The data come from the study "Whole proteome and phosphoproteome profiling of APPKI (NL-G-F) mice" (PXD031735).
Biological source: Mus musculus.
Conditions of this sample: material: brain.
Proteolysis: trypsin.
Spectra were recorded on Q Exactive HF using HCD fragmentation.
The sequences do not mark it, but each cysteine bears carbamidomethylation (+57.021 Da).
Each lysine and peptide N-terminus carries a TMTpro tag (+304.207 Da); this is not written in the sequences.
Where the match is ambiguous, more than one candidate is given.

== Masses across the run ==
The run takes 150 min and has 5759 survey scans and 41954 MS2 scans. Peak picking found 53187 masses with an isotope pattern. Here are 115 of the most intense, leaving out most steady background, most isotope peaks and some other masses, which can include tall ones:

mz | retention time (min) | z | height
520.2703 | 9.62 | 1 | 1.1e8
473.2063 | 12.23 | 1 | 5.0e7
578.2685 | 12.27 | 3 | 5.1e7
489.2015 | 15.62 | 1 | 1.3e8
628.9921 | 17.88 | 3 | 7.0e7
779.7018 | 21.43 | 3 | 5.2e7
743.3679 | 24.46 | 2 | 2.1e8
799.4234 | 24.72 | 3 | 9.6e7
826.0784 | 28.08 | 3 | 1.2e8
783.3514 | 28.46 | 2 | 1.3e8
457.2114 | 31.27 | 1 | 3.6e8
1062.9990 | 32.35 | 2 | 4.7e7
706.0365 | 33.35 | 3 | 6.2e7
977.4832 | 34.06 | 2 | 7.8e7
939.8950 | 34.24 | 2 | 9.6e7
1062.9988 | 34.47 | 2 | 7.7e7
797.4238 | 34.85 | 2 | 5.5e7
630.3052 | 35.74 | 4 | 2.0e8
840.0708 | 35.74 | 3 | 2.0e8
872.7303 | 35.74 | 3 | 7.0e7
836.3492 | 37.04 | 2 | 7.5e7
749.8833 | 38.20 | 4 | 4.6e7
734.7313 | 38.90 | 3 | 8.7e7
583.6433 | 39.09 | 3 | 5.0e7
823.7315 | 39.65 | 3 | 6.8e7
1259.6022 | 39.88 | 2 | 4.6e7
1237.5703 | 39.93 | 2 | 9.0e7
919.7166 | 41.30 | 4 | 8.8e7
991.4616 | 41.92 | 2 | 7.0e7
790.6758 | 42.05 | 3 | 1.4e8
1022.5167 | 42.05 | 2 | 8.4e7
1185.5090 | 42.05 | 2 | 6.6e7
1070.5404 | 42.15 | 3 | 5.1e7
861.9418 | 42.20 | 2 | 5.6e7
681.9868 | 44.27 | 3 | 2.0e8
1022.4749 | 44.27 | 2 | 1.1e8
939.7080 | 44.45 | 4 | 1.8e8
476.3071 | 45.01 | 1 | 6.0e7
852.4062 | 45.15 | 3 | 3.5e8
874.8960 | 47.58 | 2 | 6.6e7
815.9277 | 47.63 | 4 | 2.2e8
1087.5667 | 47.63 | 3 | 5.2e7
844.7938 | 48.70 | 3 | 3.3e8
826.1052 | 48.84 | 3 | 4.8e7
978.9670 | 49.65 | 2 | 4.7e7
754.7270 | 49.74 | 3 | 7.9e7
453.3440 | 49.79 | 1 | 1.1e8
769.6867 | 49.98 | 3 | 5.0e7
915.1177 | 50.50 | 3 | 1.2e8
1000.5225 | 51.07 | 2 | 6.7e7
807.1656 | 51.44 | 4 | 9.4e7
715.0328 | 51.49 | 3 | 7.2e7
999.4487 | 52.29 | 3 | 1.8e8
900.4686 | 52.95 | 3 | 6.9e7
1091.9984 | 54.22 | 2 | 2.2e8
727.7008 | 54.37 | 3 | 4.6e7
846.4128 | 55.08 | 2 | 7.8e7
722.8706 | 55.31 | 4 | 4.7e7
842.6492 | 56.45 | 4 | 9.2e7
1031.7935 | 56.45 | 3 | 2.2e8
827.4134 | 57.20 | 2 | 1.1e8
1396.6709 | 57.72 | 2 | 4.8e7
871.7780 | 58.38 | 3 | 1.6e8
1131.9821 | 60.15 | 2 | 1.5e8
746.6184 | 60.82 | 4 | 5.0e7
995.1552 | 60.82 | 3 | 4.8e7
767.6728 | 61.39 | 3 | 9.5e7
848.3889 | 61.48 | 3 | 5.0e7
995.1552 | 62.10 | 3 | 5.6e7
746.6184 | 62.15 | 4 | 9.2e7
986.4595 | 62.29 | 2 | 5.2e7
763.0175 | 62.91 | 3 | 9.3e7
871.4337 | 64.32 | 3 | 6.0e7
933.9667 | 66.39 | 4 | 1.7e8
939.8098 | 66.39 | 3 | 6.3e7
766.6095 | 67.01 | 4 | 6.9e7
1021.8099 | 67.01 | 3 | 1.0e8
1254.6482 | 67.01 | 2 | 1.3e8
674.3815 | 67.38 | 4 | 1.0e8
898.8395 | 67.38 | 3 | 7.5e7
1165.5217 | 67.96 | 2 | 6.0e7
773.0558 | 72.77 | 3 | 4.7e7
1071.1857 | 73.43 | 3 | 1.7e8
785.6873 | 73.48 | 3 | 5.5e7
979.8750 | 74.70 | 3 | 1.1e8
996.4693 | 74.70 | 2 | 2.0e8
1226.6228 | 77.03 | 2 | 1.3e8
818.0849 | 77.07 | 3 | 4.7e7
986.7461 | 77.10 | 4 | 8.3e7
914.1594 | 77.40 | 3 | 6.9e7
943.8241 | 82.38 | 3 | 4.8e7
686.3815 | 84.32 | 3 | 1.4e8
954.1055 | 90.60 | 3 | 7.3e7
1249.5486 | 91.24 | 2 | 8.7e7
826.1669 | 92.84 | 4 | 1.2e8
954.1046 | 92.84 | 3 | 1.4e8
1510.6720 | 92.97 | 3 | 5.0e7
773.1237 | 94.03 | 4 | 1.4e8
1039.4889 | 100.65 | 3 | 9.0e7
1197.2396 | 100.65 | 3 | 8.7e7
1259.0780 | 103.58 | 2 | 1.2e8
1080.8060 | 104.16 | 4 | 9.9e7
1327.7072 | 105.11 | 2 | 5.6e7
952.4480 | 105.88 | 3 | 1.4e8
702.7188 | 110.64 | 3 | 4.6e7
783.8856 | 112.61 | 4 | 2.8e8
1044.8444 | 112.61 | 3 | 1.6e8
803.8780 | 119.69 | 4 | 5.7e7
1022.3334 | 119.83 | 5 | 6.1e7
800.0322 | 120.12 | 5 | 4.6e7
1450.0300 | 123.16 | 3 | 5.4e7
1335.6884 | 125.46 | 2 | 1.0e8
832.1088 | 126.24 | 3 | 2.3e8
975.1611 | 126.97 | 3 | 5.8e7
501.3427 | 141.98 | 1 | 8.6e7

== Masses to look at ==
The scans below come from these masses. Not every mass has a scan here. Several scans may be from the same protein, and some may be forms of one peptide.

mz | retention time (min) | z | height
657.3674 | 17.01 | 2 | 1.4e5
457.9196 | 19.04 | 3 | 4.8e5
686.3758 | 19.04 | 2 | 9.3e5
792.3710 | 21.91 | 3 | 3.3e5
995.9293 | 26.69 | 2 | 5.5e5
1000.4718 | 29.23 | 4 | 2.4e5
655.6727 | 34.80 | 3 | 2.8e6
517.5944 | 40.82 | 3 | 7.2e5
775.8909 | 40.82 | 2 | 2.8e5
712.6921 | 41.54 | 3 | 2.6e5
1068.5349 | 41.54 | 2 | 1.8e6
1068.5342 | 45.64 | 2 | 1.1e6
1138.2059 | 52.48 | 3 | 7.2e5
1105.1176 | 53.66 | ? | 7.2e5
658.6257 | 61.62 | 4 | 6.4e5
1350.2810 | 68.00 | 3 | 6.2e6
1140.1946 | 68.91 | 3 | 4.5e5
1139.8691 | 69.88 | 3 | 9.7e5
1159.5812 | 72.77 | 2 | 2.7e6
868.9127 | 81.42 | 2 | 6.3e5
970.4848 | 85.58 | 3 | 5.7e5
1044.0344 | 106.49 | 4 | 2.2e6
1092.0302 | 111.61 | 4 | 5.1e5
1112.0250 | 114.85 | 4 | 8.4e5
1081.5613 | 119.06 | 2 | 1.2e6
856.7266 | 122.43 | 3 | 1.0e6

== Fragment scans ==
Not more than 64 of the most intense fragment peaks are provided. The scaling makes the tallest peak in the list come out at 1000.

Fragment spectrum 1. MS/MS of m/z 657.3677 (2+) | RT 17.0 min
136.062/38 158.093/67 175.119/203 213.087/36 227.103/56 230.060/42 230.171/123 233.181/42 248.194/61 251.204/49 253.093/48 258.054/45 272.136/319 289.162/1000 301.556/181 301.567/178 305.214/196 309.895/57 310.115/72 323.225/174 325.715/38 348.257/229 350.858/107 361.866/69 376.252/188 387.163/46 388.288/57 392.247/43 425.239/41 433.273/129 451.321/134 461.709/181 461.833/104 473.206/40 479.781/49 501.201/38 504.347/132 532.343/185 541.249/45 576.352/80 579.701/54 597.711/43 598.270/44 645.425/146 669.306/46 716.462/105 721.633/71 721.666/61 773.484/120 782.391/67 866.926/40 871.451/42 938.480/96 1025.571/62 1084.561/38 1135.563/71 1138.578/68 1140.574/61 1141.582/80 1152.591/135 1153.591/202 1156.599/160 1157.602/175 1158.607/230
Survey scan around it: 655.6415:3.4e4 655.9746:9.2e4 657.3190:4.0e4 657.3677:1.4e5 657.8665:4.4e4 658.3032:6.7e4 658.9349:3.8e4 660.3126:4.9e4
Marked peaks:
- 158.093: y1-NH3
- 175.119: y1
- 253.093: int. HD
- 272.136: y2-NH3
- 289.162: y2
- 305.214: tag ion
- 310.115: int. GHD
- 348.257: a1
- 376.252: b1
- 387.163: y3-NH3
- 433.273: b2
- 504.347: a3
- 532.343: b3
- 541.249: y4
- 598.270: y5
- 645.425: b4
- 669.306: y6
- 716.462: b5
- 773.484: b6
- 782.391: y7
- 938.480: y9
- 1025.571: b8
Candidate peptides:
1. AGVLAGHDNR: 0.99

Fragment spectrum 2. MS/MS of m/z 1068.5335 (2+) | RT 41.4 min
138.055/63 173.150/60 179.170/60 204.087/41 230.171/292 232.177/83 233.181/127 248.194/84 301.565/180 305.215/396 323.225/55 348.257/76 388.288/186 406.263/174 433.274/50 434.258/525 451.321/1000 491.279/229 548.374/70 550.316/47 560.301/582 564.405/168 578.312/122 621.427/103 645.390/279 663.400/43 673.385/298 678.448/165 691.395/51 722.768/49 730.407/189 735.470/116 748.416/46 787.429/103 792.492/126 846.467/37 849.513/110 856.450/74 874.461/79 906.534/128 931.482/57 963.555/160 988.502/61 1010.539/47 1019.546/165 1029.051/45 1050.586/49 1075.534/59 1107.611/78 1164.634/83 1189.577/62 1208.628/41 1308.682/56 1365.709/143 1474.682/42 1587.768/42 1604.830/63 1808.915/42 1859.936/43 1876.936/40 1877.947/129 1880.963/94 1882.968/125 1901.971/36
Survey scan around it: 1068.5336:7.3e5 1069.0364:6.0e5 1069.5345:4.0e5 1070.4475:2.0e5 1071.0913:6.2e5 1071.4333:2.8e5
Marked peaks:
- 305.215: tag ion
- 406.263: a1
- 434.258: b1
- 451.321: y1
- 491.279: b2
- 550.316: a3
- 560.301: b3-H2O
- 564.405: y2
- 578.312: b3
- 621.427: y3
- 663.400: a4
- 673.385: b4-H2O
- 678.448: y4
- 691.395: b4
- 730.407: b5-H2O
- 735.470: y5
- 748.416: b5
- 787.429: b6-H2O
- 792.492: y6
- 849.513: y7
- 874.461: b7-H3PO4
- 906.534: y8
- 931.482: b8-H3PO4
- 963.555: y9
- 988.502: b9-H3PO4
- 1019.546: prec-H3PO4 2+
- 1050.586: y10
- 1075.534: b10-H3PO4
- 1107.611: y11
- 1164.634: y12
- 1189.577: b12-H3PO4
- 1474.682: b17-H3PO4
- 1587.768: b18-H3PO4
- 1604.830: y18-H3PO4
Candidate peptides:
1. EGSIGGS[Phospho]GGSGGGGGGGLK: 0.90
2. EGS[Phospho]IGGSGGSGGGGGGGLK: 0.10

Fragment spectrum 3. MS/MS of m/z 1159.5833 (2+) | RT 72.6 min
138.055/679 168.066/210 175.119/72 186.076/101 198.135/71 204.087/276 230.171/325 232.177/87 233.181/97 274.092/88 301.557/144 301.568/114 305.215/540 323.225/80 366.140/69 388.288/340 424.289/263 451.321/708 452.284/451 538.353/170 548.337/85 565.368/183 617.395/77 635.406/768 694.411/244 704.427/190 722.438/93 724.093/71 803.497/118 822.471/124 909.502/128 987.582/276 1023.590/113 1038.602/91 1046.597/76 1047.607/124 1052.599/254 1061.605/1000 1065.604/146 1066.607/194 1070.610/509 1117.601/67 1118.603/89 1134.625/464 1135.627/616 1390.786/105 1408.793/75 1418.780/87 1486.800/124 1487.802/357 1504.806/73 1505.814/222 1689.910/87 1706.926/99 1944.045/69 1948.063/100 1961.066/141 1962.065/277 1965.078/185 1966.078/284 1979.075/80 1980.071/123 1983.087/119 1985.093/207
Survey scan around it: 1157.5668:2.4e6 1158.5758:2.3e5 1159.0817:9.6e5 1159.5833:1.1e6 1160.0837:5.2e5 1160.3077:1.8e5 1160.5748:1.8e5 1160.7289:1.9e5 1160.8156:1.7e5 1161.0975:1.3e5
Marked peaks:
- 305.215: tag ion
- 424.289: a1
- 451.321: y1
- 452.284: b1
- 538.353: y2
- 565.368: b2
- 617.395: y3-H2O
- 635.406: y3
- 694.411: b3
- 704.427: y4-H3PO4
- 803.497: y5-H3PO4
- 822.471: b4
- 909.502: b5
- 987.582: y7-H3PO4
- 1065.604: b6
- 1066.607: b6 isotope
- 1134.625: b7-H3PO4
- 1135.627: b7-H3PO4 isotope
Candidate peptides:
1. FLEQSRS[Phospho]PSVS[Phospho]PSK at M+1: 0.80
2. FLEQSRS[Phospho]PS[Phospho]VSPSK at M+1: 0.15

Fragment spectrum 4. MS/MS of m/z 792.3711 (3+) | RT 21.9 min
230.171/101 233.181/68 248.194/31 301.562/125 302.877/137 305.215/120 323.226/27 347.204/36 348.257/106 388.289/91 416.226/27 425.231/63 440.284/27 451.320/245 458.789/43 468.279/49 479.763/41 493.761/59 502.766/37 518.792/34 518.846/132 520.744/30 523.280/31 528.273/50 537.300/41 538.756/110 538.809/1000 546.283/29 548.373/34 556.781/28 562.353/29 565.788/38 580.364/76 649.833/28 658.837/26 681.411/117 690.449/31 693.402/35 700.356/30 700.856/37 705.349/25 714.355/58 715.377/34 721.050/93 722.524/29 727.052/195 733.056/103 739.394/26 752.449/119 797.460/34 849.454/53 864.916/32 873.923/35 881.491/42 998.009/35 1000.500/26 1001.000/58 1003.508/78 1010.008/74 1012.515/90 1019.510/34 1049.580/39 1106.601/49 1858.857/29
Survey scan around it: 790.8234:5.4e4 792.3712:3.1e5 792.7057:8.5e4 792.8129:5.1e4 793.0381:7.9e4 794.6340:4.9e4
Marked peaks:
- 305.215: tag ion
- 347.204: b3-H3PO4 2+
- 440.284: a1
- 451.320: y1
- 468.279: b1
- 502.766: b6-H3PO4 2+
- 537.300: b2-H3PO4
- 562.353: y2-H2O
- 580.364: y2
- 681.411: y3
- 693.402: b3-H3PO4
- 700.356: y11-H3PO4 2+
- 700.856: y11-H3PO4 2+ isotope
- 752.449: y4
- 881.491: y5
- 1049.580: y7
- 1106.601: y8
Candidate peptides:
1. YS[Phospho]RSSHS[Phospho]GPAEATEK: 0.80
2. YSRS[Phospho]SHS[Phospho]GPAEATEK: 0.10

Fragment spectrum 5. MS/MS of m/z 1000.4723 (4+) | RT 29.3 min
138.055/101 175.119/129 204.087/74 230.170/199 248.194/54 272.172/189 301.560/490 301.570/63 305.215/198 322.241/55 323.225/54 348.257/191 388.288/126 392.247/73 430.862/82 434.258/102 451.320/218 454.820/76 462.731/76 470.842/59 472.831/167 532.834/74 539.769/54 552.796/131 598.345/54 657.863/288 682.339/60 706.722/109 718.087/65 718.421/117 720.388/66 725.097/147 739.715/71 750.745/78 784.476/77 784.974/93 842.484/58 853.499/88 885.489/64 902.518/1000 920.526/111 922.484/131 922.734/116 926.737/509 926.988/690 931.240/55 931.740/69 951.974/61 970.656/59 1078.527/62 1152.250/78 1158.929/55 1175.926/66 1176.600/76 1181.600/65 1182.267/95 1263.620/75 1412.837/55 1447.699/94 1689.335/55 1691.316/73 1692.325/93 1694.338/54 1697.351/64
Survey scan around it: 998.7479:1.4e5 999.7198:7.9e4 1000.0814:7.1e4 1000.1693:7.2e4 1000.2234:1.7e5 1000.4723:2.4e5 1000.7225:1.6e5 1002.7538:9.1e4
Marked peaks: none made
Candidate peptides: no peptide assigned

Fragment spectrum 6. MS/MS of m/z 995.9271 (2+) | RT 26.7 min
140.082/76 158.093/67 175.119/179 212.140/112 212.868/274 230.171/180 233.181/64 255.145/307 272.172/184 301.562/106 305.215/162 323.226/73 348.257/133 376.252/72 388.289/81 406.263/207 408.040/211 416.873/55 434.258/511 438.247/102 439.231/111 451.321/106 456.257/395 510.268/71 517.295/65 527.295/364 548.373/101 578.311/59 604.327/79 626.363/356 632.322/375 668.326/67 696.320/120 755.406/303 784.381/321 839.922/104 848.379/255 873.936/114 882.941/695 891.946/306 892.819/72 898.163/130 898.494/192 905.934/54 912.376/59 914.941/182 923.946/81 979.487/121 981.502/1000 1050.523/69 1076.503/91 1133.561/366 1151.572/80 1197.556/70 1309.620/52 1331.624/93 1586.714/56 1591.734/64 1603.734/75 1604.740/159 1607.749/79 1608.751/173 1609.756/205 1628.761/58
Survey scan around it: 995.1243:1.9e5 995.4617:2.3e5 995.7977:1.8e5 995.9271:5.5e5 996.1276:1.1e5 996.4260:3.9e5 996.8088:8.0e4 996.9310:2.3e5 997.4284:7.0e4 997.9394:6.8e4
Marked peaks:
- 158.093: y1-NH3
- 175.119: y1
- 255.145: y2-NH3
- 272.172: y2
- 305.215: tag ion
- 406.263: a1
- 434.258: b1
- 438.247: y4-H2O
- 439.231: y4-NH3
- 456.257: y4
- 510.268: y5-NH3
- 517.295: b2-CH4SO
- 527.295: y5
- 626.363: y6
- 632.322: b3-CH4SO
- 668.326: a3
- 696.320: b3
- 755.406: y7
- 912.376: b5-H3PO4
- 981.502: y9
- 1050.523: y10-H3PO4
- 1197.556: y11-H3PO4
Candidate peptides:
1. EM[Oxidation]DM[Oxidation]S[Phospho]PEEVAPSPR: 0.99

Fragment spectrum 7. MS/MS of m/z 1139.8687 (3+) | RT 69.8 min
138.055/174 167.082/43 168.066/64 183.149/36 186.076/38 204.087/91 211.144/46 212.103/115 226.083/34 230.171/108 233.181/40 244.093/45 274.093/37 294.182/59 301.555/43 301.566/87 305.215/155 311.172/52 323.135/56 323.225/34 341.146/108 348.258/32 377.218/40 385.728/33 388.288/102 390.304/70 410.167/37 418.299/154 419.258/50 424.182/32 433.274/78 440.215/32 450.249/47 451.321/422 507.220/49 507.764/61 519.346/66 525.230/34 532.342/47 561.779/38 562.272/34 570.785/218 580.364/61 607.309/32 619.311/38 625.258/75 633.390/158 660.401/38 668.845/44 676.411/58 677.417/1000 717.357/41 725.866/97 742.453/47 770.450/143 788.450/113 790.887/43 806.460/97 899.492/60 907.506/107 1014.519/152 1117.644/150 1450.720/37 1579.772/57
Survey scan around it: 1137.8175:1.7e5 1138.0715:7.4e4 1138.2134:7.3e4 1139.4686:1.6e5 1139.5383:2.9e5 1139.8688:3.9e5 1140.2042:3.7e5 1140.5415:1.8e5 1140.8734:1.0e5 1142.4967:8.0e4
Marked peaks:
- 183.149: int. PL-CO
- 211.144: int. PL
- 212.103: int. PN
- 226.083: int. NE-H2O
- 244.093: int. NE
- 305.215: tag ion
- 311.172: int. PVN
- 323.135: int. NEP-H2O
- 341.146: int. NEP
- 377.218: b4-NH3 2+
- 385.728: b4 2+
- 390.304: a1
- 418.299: b1
- 440.215: int. PVNE
- 450.249: b5 2+
- 451.321: y1
- 507.764: b6 2+
- 519.346: b2
- 570.785: b8-H3PO4 2+
- 580.364: y2
- 619.311: b9-H3PO4 2+
- 633.390: b3
- 668.845: b10-H3PO4 2+
- 677.417: y3
- 725.866: b11-H3PO4 2+
- 742.453: a4
- 770.450: b4
- 788.450: y4-H2O
- 806.460: y4
- 899.492: b5
- 907.506: y5
- 1014.519: b6
- 1117.644: y7
- 1450.720: b11-H3PO4
- 1579.772: b12-H3PO4
Candidate peptides:
1. ITNHEDGS[Phospho]PVNEPNETT[Phospho]PLTEPEK at M+1: 0.80
2. ITNHEDGS[Phospho]PVNEPNET[Phospho]TPLTEPEK at M+1: 0.15

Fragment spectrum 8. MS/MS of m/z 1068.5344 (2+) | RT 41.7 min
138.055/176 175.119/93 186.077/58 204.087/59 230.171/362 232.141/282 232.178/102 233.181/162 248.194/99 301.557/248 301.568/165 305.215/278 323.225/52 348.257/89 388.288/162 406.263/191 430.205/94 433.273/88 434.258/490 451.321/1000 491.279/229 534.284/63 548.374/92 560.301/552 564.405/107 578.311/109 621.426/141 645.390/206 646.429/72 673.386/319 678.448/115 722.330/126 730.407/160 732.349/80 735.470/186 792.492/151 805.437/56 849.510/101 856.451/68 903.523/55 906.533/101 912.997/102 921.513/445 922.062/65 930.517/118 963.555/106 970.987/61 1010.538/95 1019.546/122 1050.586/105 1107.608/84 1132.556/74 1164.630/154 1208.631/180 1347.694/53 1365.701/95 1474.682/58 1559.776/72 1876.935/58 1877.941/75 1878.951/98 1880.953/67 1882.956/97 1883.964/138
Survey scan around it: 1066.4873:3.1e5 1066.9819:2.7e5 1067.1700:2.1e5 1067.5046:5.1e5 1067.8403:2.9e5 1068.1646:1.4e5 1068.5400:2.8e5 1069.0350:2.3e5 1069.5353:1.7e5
Same precursor as scan 2 and at about the same time. Recurring here: scan 2's y5, y6, y7, y8, y9, y10, y11 and y12.
Marked peaks:
- 305.215: tag ion
- 406.263: a1
- 434.258: b1
- 451.321: y1
- 491.279: b2
- 560.301: b3-H2O
- 564.405: y2
- 578.311: b3
- 621.426: y3
- 673.386: b4-H2O
- 678.448: y4
- 730.407: b5-H2O
- 735.470: y5
- 792.492: y6
- 805.437: b6
- 849.510: y7
- 906.533: y8
- 963.555: y9
- 1019.546: prec-H3PO4 2+
- 1050.586: y10
- 1107.608: y11
- 1132.556: b11-H3PO4
- 1164.630: y12
- 1347.694: y15-H3PO4
- 1474.682: b17-H3PO4
Candidate peptides:
1. EGSIGGS[Phospho]GGSGGGGGGGLK: 0.85
2. EGS[Phospho]IGGSGGSGGGGGGGLK: 0.15

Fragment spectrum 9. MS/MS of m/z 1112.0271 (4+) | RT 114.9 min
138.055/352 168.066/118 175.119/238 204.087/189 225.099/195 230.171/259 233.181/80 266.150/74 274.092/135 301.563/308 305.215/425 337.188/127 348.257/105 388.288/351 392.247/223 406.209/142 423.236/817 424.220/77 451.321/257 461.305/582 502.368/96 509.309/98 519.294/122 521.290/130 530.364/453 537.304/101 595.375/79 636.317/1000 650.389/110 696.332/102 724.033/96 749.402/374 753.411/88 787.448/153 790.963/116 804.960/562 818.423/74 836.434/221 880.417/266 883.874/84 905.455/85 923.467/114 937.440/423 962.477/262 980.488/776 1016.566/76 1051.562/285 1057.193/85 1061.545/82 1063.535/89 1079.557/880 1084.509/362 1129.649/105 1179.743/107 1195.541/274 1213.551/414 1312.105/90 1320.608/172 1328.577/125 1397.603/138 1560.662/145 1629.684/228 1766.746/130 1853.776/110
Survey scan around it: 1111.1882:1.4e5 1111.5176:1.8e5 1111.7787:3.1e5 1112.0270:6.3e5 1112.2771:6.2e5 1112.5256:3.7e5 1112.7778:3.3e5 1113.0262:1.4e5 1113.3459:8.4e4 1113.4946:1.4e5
Marked peaks:
- 175.119: y1
- 225.099: int. HS
- 266.150: int. PPA
- 305.215: tag ion
- 337.188: int. PPAA
- 392.247: b1
- 406.209: y3-NH3
- 423.236: y3
- 424.220: int. PPAAS
- 502.368: int. PK-CO
- 521.290: b2
- 530.364: int. PK
- 537.304: int. PPAASI
- 636.317: b3
- 696.332: y6
- 749.402: b4
- 804.960: b10 2+
- 818.423: b5-H2O
- 836.434: b5
- 880.417: y8
- 905.455: b6-H2O
- 923.467: b6
- 937.440: y9
- 962.477: b7-H2O
- 980.488: b7
- 1016.566: b15 2+
- 1051.562: a8
- 1061.545: b8-H2O
- 1079.557: b8
- 1084.509: y10
- 1129.649: b17 2+
- 1195.541: y11-H2O
- 1213.551: y11
- 1328.577: y12
- 1397.603: y13-H3PO4
- 1560.662: y14-H3PO4
Candidate peptides:
1. SEDLSSGVPKPPAASILHS[Phospho]HSYS[Phospho]DEFGPSGTDFTR at M+1: 0.50
2. SEDLSSGVPKPPAASILHSHS[Phospho]YS[Phospho]DEFGPSGTDFTR at M+1: 0.40

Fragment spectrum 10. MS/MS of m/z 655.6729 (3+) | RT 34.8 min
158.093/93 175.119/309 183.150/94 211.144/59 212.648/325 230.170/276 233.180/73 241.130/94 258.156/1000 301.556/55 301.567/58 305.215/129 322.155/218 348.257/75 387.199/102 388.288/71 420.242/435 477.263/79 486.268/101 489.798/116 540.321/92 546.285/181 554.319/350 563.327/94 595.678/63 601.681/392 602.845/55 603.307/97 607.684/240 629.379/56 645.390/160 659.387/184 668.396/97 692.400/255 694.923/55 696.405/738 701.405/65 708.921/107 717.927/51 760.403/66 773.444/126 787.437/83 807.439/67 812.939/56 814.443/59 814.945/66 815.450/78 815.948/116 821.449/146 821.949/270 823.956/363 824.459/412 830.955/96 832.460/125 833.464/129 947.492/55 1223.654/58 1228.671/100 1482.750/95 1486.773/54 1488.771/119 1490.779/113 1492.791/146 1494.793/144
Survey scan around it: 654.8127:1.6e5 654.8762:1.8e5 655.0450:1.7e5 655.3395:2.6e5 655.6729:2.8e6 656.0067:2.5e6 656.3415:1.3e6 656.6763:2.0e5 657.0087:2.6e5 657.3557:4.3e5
Marked peaks:
- 158.093: y1-NH3
- 175.119: y1
- 258.156: y2-CH4SO
- 305.215: tag ion
- 322.155: y2
- 387.199: y3-CH4SO
- 420.242: b1
- 477.263: b2
- 486.268: y4-CH4SO
- 489.798: b4-H3PO4 2+
- 546.285: b3-H3PO4
- 554.319: b5-H3PO4 2+
- 602.845: b6-H3PO4 2+
- 603.307: b5 2+
- 659.387: b7-H3PO4 2+
- 696.405: y6-CH4SO
- 708.921: b8-H3PO4 2+
- 760.403: y6
- 773.444: b9-H3PO4 2+
Candidate peptides:
1. DGS[Phospho]KEPIVEM[Oxidation]R: 0.99

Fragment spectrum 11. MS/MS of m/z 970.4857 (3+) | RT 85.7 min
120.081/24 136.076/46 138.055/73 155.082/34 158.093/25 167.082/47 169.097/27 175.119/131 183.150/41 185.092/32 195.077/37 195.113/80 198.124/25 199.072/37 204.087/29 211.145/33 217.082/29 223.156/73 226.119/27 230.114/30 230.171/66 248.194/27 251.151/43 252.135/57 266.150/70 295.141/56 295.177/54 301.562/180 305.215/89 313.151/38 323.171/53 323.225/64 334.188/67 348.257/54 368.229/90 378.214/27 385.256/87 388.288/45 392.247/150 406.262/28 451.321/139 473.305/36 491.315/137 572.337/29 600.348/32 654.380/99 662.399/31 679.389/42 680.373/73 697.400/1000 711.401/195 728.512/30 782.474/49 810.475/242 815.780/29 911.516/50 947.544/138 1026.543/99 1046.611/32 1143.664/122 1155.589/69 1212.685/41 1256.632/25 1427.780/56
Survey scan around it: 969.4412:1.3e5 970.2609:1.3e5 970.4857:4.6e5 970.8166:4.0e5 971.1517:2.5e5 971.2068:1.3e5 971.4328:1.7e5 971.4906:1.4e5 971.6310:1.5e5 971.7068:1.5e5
Marked peaks:
- 136.076: Y immonium
- 158.093: y1-NH3
- 167.082: int. PS-H2O
- 175.119: y1
- 183.150: int. IP-CO
- 185.092: int. PS
- 198.124: int. QP-CO
- 199.072: int. TD-H2O
- 211.145: int. IP
- 217.082: int. TD
- 223.156: int. HI-CO
- 226.119: int. QP
- 230.114: int. TQ
- 251.151: int. HI
- 295.141: int. PSQ-H2O
- 305.215: tag ion
- 313.151: int. PSQ
- 334.188: int. PVH
- 368.229: y3-NH3
- 385.256: y3
- 392.247: b1
- 473.305: b2-H2O
- 491.315: b2
- 572.337: y10 2+
- 600.348: y5
- 654.380: b3
- 679.389: y6-H2O
- 680.373: y6-NH3
- 697.400: y6
- 711.401: b4
- 782.474: a5
- 810.475: b5
- 911.516: b6
- 947.544: y8
- 1026.543: b7
- 1046.611: y9
- 1143.664: y10
- 1155.589: b8
- 1212.685: y11-H3PO4
- 1256.632: b9
- 1427.780: y13-H3PO4
Candidate peptides:
1. SVYGVTDETQSQS[Phospho]PVHIPSQPIR: 0.95

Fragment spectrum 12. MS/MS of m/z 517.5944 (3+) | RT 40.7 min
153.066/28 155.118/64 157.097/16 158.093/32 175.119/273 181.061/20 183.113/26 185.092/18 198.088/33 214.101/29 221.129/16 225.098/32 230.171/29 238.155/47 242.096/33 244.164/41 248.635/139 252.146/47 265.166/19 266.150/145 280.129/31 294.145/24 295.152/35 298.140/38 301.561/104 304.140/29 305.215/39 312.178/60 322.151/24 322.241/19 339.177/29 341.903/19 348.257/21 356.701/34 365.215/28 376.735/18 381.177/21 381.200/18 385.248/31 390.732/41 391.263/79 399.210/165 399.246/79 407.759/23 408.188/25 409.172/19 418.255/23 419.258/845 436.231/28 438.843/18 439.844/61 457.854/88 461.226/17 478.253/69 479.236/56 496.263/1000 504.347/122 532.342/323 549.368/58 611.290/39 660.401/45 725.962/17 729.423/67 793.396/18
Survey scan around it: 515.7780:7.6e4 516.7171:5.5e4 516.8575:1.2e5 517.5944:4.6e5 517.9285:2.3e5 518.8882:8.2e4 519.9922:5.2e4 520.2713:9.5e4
Marked peaks:
- 157.097: int. PS-CO
- 158.093: y1-NH3
- 175.119: y1
- 185.092: int. PS
- 225.098: int. SH
- 248.635: y4 2+
- 295.152: y2-NH3
- 304.140: int. PSH-H2O
- 305.215: tag ion
- 312.178: y2
- 322.151: int. PSH
- 381.200: y3-H2O
- 391.263: a1
- 399.210: y3
- 419.258: b1
- 461.226: y8-H3PO4 2+
- 478.253: y4-H2O
- 479.236: y4-NH3
- 496.263: y4
- 504.347: a2
- 532.342: b2
- 611.290: y5
- 660.401: b3
- 729.423: b4-H3PO4
- 793.396: y7-H3PO4
Candidate peptides:
1. NLQS[Phospho]LDPSHR: 0.99

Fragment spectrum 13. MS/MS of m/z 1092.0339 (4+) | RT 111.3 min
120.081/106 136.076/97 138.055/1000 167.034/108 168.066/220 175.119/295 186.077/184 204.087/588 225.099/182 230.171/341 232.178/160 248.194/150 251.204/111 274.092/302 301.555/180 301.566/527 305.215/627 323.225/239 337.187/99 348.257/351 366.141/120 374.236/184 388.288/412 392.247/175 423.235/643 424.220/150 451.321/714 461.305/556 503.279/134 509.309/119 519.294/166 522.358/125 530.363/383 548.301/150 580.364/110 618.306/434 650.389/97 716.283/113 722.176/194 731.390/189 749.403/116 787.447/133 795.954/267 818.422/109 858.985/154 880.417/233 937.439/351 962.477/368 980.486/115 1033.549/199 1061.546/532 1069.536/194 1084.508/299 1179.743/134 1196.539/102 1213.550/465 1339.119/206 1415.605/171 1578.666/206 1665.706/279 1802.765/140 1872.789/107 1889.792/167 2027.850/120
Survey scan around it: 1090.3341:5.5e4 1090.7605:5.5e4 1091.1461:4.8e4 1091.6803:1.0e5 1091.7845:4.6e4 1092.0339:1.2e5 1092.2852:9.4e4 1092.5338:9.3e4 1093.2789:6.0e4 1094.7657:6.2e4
Marked peaks:
- 120.081: F immonium
- 136.076: Y immonium
- 175.119: y1
- 305.215: tag ion
- 337.187: int. PPAA
- 423.235: y3
- 424.220: int. PPAAS
- 503.279: b2-H3PO4
- 618.306: b3-H3PO4
- 716.283: b3
- 731.390: b4-H3PO4
- 795.954: b10-H3PO4 2+
- 818.422: b5-H3PO4
- 880.417: y8
- 937.439: y9
- 962.477: b7-H3PO4
- 1061.546: b8-H3PO4
- 1084.508: y10
- 1213.550: y11
- 1415.605: y13
- 1578.666: y14
- 1665.706: y15
- 1802.765: y16
- 1889.792: y17
Candidate peptides:
1. S[Phospho]EDLSSGVPKPPAASILHSHSYSDEFGPSGTDFTR at M+1: 0.99

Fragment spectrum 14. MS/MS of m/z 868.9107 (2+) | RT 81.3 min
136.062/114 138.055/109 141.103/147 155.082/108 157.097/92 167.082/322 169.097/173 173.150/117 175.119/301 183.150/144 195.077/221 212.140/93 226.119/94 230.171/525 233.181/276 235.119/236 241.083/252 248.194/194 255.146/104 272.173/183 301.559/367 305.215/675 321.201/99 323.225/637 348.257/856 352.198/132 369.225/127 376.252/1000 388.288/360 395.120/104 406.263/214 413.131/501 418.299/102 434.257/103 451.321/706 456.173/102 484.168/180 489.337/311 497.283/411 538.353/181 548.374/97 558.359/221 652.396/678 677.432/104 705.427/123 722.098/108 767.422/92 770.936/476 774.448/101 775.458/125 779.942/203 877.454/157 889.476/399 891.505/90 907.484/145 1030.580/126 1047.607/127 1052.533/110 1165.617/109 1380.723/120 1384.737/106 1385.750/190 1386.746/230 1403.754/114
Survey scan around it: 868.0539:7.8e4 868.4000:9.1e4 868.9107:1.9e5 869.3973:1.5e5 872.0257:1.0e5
Marked peaks:
- 305.215: tag ion
- 348.257: a1
- 376.252: b1
- 451.321: y1
- 489.337: b2
- 538.353: y2
- 558.359: b3-H3PO4
- 652.396: y4
- 705.427: b4-H3PO4
- 767.422: y5
Candidate peptides:
1. ALS[Phospho]FS[Phospho]DGGSK: 0.99

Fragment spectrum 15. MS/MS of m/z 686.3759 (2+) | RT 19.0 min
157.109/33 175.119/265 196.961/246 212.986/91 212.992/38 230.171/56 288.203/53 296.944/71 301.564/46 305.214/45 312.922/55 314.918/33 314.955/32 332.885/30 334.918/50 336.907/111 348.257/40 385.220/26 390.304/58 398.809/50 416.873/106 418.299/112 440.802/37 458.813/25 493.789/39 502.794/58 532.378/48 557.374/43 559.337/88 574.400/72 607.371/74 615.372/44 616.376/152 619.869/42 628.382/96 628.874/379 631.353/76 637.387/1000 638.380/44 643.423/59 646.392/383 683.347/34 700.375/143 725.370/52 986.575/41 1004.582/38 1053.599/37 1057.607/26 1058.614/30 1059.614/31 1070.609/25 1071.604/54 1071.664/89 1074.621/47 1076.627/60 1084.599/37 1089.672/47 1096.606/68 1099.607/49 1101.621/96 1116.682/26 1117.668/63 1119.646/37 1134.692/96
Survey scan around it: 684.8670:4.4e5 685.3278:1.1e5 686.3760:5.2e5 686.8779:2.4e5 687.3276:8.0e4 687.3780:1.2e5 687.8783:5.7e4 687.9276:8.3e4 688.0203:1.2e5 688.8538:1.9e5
Marked peaks:
- 157.109: y1-H2O
- 175.119: y1
- 288.203: y2
- 305.214: tag ion
- 385.220: y3-NH3
- 390.304: a1
- 418.299: b1
- 493.789: b6-H3PO4 2+
- 557.374: b2-NH3
- 574.400: b2
- 631.353: y5
- 637.387: prec-H3PO4 2+
- 643.423: b3-H3PO4
- 700.375: y6-H3PO4
- 986.575: b6-H3PO4
Candidate peptides:
1. IRS[Phospho]QTNLR: 0.95

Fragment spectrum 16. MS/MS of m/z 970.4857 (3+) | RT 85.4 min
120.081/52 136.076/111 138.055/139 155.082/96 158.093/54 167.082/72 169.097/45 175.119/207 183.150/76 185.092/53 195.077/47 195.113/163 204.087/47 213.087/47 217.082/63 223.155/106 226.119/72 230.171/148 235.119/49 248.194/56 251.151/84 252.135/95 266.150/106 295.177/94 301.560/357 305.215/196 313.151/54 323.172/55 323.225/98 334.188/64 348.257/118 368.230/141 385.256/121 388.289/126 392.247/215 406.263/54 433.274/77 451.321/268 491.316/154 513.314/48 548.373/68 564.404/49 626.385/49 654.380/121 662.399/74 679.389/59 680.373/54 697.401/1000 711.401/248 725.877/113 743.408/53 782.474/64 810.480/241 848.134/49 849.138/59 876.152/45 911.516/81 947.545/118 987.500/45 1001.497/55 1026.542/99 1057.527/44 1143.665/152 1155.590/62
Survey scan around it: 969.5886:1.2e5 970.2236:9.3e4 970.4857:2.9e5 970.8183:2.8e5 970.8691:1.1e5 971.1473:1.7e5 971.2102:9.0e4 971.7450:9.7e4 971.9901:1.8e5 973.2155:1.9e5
The same precursor as scan 11 and at about the same time. Recurring here: scan 11's b6, b7, b8, y1, y3, y6, y8 and y10.
Marked peaks:
- 136.076: Y immonium
- 158.093: y1-NH3
- 167.082: int. PS-H2O
- 175.119: y1
- 185.092: int. PS
- 217.082: int. TD
- 223.155: int. HI-CO
- 226.119: int. QP
- 251.151: int. HI
- 305.215: tag ion
- 313.151: int. PSQ
- 334.188: int. PVH
- 368.230: y3-NH3
- 385.256: y3
- 392.247: b1
- 491.316: b2
- 513.314: y4
- 626.385: a3
- 654.380: b3
- 679.389: y6-H2O
- 680.373: y6-NH3
- 697.401: y6
- 711.401: b4
- 911.516: b6
- 947.545: y8
- 1001.497: b16-H3PO4 2+
- 1026.542: b7
- 1143.665: y10
- 1155.590: b8
Candidate peptides:
1. SVYGVTDETQSQS[Phospho]PVHIPSQPIR: 0.80
2. SVYGVTDETQS[Phospho]QSPVHIPSQPIR: 0.10
3. SVYGVTDET[Phospho]QSQSPVHIPSQPIR: 0.05

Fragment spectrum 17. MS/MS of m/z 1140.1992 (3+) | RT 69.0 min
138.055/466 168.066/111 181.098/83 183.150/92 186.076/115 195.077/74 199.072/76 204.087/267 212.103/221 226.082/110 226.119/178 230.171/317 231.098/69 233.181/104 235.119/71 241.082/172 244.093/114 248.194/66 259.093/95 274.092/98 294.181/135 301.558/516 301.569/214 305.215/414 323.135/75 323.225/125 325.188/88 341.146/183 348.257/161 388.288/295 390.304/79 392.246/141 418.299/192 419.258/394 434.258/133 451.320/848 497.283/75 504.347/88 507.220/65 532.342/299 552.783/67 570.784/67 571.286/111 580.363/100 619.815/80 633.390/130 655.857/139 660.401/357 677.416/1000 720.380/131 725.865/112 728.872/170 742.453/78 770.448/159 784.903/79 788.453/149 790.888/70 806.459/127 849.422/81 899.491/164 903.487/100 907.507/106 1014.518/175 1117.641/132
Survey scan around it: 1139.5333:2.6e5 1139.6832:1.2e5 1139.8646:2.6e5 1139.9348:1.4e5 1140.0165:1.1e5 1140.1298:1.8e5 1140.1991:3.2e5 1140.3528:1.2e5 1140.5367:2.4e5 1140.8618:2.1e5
Marked peaks:
- 305.215: tag ion
- 323.135: int. NEP-H2O
- 341.146: int. NEP
- 390.304: a1
- 418.299: b1
- 451.320: y1
- 570.784: b8-H3PO4 2+
- 571.286: b8-H3PO4 2+ isotope
- 580.363: y2
- 633.390: b3
- 677.416: y3
- 725.865: b11-H3PO4 2+
- 742.453: a4
- 770.448: b4
- 788.453: y4-H2O
- 806.459: y4
- 899.491: b5
- 907.507: y5
- 1014.518: b6
- 1117.641: y7
Candidate peptides:
1. ITNHEDGS[Phospho]PVNEPNETT[Phospho]PLTEPEK at M+2: 0.75
2. ITNHEDGS[Phospho]PVNEPNET[Phospho]TPLTEPEK at M+2: 0.20

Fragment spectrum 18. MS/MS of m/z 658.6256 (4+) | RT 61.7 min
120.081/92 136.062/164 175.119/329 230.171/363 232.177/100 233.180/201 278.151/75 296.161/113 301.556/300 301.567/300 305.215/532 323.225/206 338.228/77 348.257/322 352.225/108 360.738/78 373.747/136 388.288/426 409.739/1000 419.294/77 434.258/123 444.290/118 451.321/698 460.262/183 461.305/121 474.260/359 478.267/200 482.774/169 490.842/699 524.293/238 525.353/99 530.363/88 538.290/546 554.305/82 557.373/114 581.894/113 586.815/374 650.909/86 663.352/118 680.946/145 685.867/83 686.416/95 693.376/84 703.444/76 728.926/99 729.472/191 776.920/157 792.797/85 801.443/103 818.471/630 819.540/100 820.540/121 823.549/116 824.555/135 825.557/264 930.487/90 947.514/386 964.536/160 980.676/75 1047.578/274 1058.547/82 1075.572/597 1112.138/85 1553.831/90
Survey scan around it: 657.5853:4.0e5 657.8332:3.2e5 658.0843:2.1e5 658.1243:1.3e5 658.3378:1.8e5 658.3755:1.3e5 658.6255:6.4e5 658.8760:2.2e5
Marked peaks:
- 278.151: int. PPT-H2O
- 296.161: int. PPT
- 305.215: tag ion
- 352.225: b3 2+
- 409.739: b4 2+
- 451.321: y1
- 474.260: b5 2+
- 490.842: y3 2+
- 525.353: y4-H3PO4 2+
- 530.363: int. PK
- 538.290: b6 2+
- 557.373: b2-NH3
- 581.894: y5-H3PO4 2+
- 586.815: b7 2+
- 680.946: y7-H3PO4 2+
- 685.867: b9 2+
- 686.416: b3-NH3
- 703.444: b3
- 729.472: y8-H3PO4 2+
- 776.920: b11-H3PO4 2+
- 801.443: b4-NH3
- 818.471: b4
- 930.487: b5-NH3
- 947.514: b5
- 980.676: y3
- 1047.578: a6
- 1058.547: b6-NH3
- 1075.572: b6
Candidate peptides:
1. RLEDEQPPTLS[Phospho]PKK at M+1: 0.99

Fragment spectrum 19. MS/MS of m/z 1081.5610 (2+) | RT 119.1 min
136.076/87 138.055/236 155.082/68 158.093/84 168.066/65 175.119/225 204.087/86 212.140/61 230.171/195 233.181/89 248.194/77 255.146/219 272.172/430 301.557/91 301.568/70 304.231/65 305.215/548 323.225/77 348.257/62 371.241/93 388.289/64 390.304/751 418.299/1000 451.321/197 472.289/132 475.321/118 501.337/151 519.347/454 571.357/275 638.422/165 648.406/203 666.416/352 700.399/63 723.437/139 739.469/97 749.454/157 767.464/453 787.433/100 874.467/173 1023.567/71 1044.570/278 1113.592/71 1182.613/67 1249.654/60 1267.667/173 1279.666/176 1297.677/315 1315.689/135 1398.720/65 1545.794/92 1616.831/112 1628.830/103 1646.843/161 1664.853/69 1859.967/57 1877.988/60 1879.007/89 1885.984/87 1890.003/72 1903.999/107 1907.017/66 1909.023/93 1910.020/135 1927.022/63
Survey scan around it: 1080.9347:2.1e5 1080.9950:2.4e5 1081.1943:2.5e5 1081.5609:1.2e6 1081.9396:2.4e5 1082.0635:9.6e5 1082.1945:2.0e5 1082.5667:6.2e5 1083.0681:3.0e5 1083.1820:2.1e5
Marked peaks:
- 158.093: y1-NH3
- 175.119: y1
- 255.146: y2-NH3
- 272.172: y2
- 305.215: tag ion
- 371.241: y3
- 390.304: a1
- 418.299: b1
- 472.289: y4
- 501.337: b2-H2O
- 519.347: b2
- 571.357: y5
- 638.422: a3
- 648.406: b3-H2O
- 666.416: b3
- 700.399: y6
- 739.469: a4
- 749.454: b4-H2O
- 767.464: b4
- 787.433: y7
- 874.467: y8
- 1044.570: y10
- 1113.592: y11-H3PO4
- 1297.677: y13-H3PO4
- 1398.720: y14-H3PO4
- 1545.794: y15-H3PO4
- 1646.843: y16-H3PO4
Candidate peptides:
1. ITFTPSS[Phospho]GISSEVTVPR: 0.85
2. ITFTPS[Phospho]SGISSEVTVPR: 0.15

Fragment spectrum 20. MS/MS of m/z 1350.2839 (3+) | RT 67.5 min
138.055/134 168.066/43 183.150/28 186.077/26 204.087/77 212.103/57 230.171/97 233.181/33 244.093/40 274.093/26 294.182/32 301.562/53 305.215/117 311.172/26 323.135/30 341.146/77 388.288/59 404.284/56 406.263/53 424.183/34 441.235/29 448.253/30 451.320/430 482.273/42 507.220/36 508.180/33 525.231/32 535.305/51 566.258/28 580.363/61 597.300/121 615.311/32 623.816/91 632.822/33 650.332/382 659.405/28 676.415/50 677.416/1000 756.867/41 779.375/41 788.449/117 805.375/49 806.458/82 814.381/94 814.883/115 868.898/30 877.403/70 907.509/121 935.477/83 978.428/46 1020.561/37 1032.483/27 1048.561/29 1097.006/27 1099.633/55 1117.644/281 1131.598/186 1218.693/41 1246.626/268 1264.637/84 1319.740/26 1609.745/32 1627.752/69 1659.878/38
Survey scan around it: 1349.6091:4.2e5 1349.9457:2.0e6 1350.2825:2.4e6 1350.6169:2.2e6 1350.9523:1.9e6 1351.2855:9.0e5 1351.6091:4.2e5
Marked peaks:
- 212.103: int. PN
- 244.093: int. NE
- 305.215: tag ion
- 311.172: int. PVN
- 323.135: int. NEP-H2O
- 341.146: int. NEP
- 406.263: b1
- 441.235: int. PLTE
- 451.320: y1
- 535.305: b2
- 580.363: y2
- 623.816: b8-H3PO4 2+
- 650.332: b3
- 659.405: y3-H2O
- 677.416: y3
- 756.867: b10-H3PO4 2+
- 779.375: b4
- 788.449: y4-H2O
- 806.458: y4
- 814.381: b11-H3PO4 2+
- 814.883: b11-H3PO4 2+ isotope
- 907.509: y5
- 935.477: b5
- 1020.561: a6
- 1048.561: b6
- 1099.633: y7-H2O
- 1117.644: y7
- 1131.598: b7-H3PO4
- 1218.693: y8
- 1246.626: b8-H3PO4
- 1319.740: y9
- 1627.752: b11-H3PO4
- 1659.878: y12
Candidate peptides:
1. TEDERIT[Phospho]N[Deamidated]HEDGS[Phospho]PVNEPNETTPLTEPEK at M+1: 0.90

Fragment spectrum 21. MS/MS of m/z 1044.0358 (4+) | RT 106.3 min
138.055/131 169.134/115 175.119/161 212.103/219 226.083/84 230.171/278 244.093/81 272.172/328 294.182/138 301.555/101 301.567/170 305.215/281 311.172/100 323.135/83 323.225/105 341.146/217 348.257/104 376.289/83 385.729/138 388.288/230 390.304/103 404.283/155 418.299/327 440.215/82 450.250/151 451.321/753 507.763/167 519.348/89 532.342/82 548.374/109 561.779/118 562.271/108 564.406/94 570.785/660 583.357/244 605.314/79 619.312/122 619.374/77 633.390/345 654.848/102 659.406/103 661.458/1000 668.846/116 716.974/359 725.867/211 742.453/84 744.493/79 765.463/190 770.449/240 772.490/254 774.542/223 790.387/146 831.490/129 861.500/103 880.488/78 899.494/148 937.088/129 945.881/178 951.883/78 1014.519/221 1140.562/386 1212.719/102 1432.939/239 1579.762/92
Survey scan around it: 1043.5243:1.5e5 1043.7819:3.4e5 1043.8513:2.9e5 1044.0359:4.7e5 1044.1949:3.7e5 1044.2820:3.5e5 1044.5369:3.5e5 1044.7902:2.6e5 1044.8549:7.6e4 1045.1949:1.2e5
Marked peaks:
- 212.103: int. PN
- 226.083: int. NE-H2O
- 244.093: int. NE
- 305.215: tag ion
- 311.172: int. PVN
- 323.135: int. NEP-H2O
- 341.146: int. NEP
- 385.729: b4 2+
- 390.304: a1
- 418.299: b1
- 440.215: int. PVNE
- 450.250: b5 2+
- 451.321: y1
- 507.763: b6 2+
- 519.348: b2
- 564.406: y2
- 570.785: b8-H3PO4 2+
- 619.312: b9-H3PO4 2+
- 633.390: b3
- 659.406: int. PEK
- 661.458: y3
- 668.846: b10-H3PO4 2+
- 716.974: y7 2+
- 725.867: b11-H3PO4 2+
- 742.453: a4
- 770.449: b4
- 772.490: y8-H2O 2+
- 774.542: y4
- 790.387: b12-H3PO4 2+
- 899.494: b5
- 937.088: y11 2+
- 1014.519: b6
- 1140.562: b8-H3PO4
- 1432.939: y7
- 1579.762: b12-H3PO4
Candidate peptides:
1. ITNHEDGS[Phospho]PVNEPNETT[Phospho]PLTEPEKLPLK at M+1: 0.80
2. ITNHEDGS[Phospho]PVNEPNET[Phospho]TPLTEPEKLPLK at M+1: 0.20

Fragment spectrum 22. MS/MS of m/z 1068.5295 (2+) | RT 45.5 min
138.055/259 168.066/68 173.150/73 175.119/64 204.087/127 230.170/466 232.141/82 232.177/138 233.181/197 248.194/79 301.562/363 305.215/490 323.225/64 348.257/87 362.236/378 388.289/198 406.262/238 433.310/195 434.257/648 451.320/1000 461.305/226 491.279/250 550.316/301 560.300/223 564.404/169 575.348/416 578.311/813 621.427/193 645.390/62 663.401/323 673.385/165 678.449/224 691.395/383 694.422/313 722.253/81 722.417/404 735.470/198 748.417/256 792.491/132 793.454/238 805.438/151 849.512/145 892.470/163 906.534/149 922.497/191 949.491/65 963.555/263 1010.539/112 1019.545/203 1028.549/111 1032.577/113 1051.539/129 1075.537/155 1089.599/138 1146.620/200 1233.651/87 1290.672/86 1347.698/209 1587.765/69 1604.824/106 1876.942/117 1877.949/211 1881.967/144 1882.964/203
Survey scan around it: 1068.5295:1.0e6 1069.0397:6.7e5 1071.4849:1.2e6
The same precursor as scan 2, but 4 min later. A modification may sit on another residue here, which would move the fragments between the two sites. Shared peaks include scan 2's y2, y3, y4, y5, y6, y7, y8 and y9.
Marked peaks:
- 305.215: tag ion
- 406.262: a1
- 433.310: y1-H2O
- 434.257: b1
- 451.320: y1
- 491.279: b2
- 550.316: a3
- 560.300: b3-H2O
- 564.404: y2
- 578.311: b3
- 621.427: y3
- 663.401: a4
- 673.385: b4-H2O
- 678.449: y4
- 691.395: b4
- 735.470: y5
- 748.417: b5
- 792.491: y6
- 805.438: b6
- 849.512: y7
- 892.470: b7
- 906.534: y8
- 949.491: b8
- 963.555: y9
- 1019.545: prec-H3PO4 2+
- 1032.577: y10-H3PO4
- 1075.537: b10-H3PO4
- 1089.599: y11-H3PO4
- 1146.620: y12-H3PO4
- 1233.651: y13-H3PO4
- 1290.672: y14-H3PO4
- 1347.698: y15-H3PO4
- 1587.765: b18-H3PO4
- 1604.824: y18-H3PO4
Candidate peptides:
1. EGSIGGSGGS[Phospho]GGGGGGGLK: 0.99

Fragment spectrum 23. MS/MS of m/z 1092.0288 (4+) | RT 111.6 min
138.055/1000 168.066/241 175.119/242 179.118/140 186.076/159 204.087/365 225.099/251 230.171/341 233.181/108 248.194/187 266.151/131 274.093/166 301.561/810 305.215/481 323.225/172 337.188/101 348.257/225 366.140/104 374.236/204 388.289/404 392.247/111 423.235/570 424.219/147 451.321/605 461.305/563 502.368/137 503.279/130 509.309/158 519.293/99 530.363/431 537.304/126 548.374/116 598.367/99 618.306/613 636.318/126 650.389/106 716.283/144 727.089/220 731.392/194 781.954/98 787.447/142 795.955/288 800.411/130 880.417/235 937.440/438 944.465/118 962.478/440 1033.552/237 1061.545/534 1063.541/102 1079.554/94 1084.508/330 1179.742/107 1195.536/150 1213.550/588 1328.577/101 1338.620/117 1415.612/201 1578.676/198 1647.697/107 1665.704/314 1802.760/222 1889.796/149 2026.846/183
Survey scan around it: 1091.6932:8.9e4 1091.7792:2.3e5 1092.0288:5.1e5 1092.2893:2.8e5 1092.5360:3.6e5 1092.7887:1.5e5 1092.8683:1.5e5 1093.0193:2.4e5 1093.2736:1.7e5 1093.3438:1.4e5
Marked peaks:
- 175.119: y1
- 225.099: int. HS
- 266.151: int. PPA
- 305.215: tag ion
- 337.188: int. PPAA
- 423.235: y3
- 424.219: int. PPAAS
- 502.368: int. PK-CO
- 503.279: b2-H3PO4
- 530.363: int. PK
- 537.304: int. PPAASI
- 618.306: b3-H3PO4
- 716.283: b3
- 731.392: b4-H3PO4
- 795.955: b10-H3PO4 2+
- 880.417: y8
- 937.440: y9
- 962.478: b7-H3PO4
- 1061.545: b8-H3PO4
- 1084.508: y10
- 1195.536: y11-H2O
- 1213.550: y11
- 1328.577: y12
- 1338.620: y25 2+
- 1415.612: y13
- 1578.676: y14
- 1647.697: y15-H2O
- 1665.704: y15
- 1802.760: y16
- 1889.796: y17
- 2026.846: y18
Candidate peptides:
1. S[Phospho]EDLSSGVPKPPAASILHSHSYSDEFGPSGTDFTR at M+1: 0.99

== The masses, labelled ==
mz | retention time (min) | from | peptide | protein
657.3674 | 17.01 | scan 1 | AGVLAGHDNR | Gnb2 (or a close relative)
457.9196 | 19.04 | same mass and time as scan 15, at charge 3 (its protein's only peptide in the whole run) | IRS[Phospho]QTNLR | Mark4 (rests on one peptide)
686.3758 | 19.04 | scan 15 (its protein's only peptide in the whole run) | IRS[Phospho]QTNLR | Mark4 (rests on one peptide)
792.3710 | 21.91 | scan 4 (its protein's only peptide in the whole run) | YS[Phospho]RSSHS[Phospho]GPAEATEK (site uncertain) | Mrc2 (rests on one peptide)
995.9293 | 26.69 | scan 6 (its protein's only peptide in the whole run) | EM[Oxidation]DM[Oxidation]S[Phospho]PEEVAPSPR | Trim32 (rests on one peptide)
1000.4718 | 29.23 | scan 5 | unknown | -
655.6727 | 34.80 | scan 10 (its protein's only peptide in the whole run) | DGS[Phospho]KEPIVEM[Oxidation]R | Ncam2 (rests on one peptide)
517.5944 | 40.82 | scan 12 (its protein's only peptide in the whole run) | NLQS[Phospho]LDPSHR | Cck (rests on one peptide)
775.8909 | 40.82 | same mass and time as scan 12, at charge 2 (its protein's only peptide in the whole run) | NLQS[Phospho]LDPSHR | Cck (rests on one peptide)
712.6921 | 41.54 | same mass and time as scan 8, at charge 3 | EGSIGGS[Phospho]GGSGGGGGGGLK (site uncertain) | Syngap1
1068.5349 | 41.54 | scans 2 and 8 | EGSIGGS[Phospho]GGSGGGGGGGLK (site uncertain) | Syngap1
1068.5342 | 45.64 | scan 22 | EGSIGGSGGS[Phospho]GGGGGGGLK | Syngap1
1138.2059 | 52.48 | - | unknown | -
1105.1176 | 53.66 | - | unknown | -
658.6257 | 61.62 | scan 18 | RLEDEQPPTLS[Phospho]PKK at M+1 | Kcnma1
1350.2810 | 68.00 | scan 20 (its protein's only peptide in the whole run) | TEDERIT[Phospho]N[Deamidated]HEDGS[Phospho]PVNEPNETTPLTEPEK at M+1 | Ncam2 (rests on one peptide)
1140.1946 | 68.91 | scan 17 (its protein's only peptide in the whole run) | ITNHEDGS[Phospho]PVNEPNETT[Phospho]PLTEPEK at M+2 (site uncertain) | Ncam2 (rests on one peptide)
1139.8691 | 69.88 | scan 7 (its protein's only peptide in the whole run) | ITNHEDGS[Phospho]PVNEPNETT[Phospho]PLTEPEK at M+1 (site uncertain) | Ncam2 (rests on one peptide)
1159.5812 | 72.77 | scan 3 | FLEQSRS[Phospho]PSVS[Phospho]PSK at M+1 (site uncertain) | Vps50
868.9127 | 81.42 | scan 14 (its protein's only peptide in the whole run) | ALS[Phospho]FS[Phospho]DGGSK | Lzts1 (rests on one peptide)
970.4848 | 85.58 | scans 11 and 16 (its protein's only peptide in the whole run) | SVYGVTDETQSQS[Phospho]PVHIPSQPIR | Rgs6 (rests on one peptide)
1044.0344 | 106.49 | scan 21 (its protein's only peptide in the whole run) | ITNHEDGS[Phospho]PVNEPNETT[Phospho]PLTEPEKLPLK at M+1 (site uncertain) | Ncam2 (rests on one peptide)
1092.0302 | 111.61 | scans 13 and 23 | S[Phospho]EDLSSGVPKPPAASILHSHSYSDEFGPSGTDFTR at M+1 | Syngap1
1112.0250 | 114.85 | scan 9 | SEDLSSGVPKPPAASILHS[Phospho]HSYS[Phospho]DEFGPSGTDFTR at M+1 (site uncertain) | Syngap1
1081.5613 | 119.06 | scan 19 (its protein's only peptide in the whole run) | ITFTPSS[Phospho]GISSEVTVPR (site uncertain) | Tnr (rests on one peptide)
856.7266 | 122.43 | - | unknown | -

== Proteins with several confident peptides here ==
- Scans 2, 8, 9, 13, 22 and 23: 2 peptides of Ras/Rap GTPase-activating protein SynGAP (Syngap1, F6SEU4). These scans cover residues 985-1019 and 1109-1127 of its 1340 residues.
- Scans 7, 10, 17, 20 and 21: 4 peptides of Neural cell adhesion molecule 2 (Ncam2, O35136). These scans cover residues 763-806 of its 837 residues.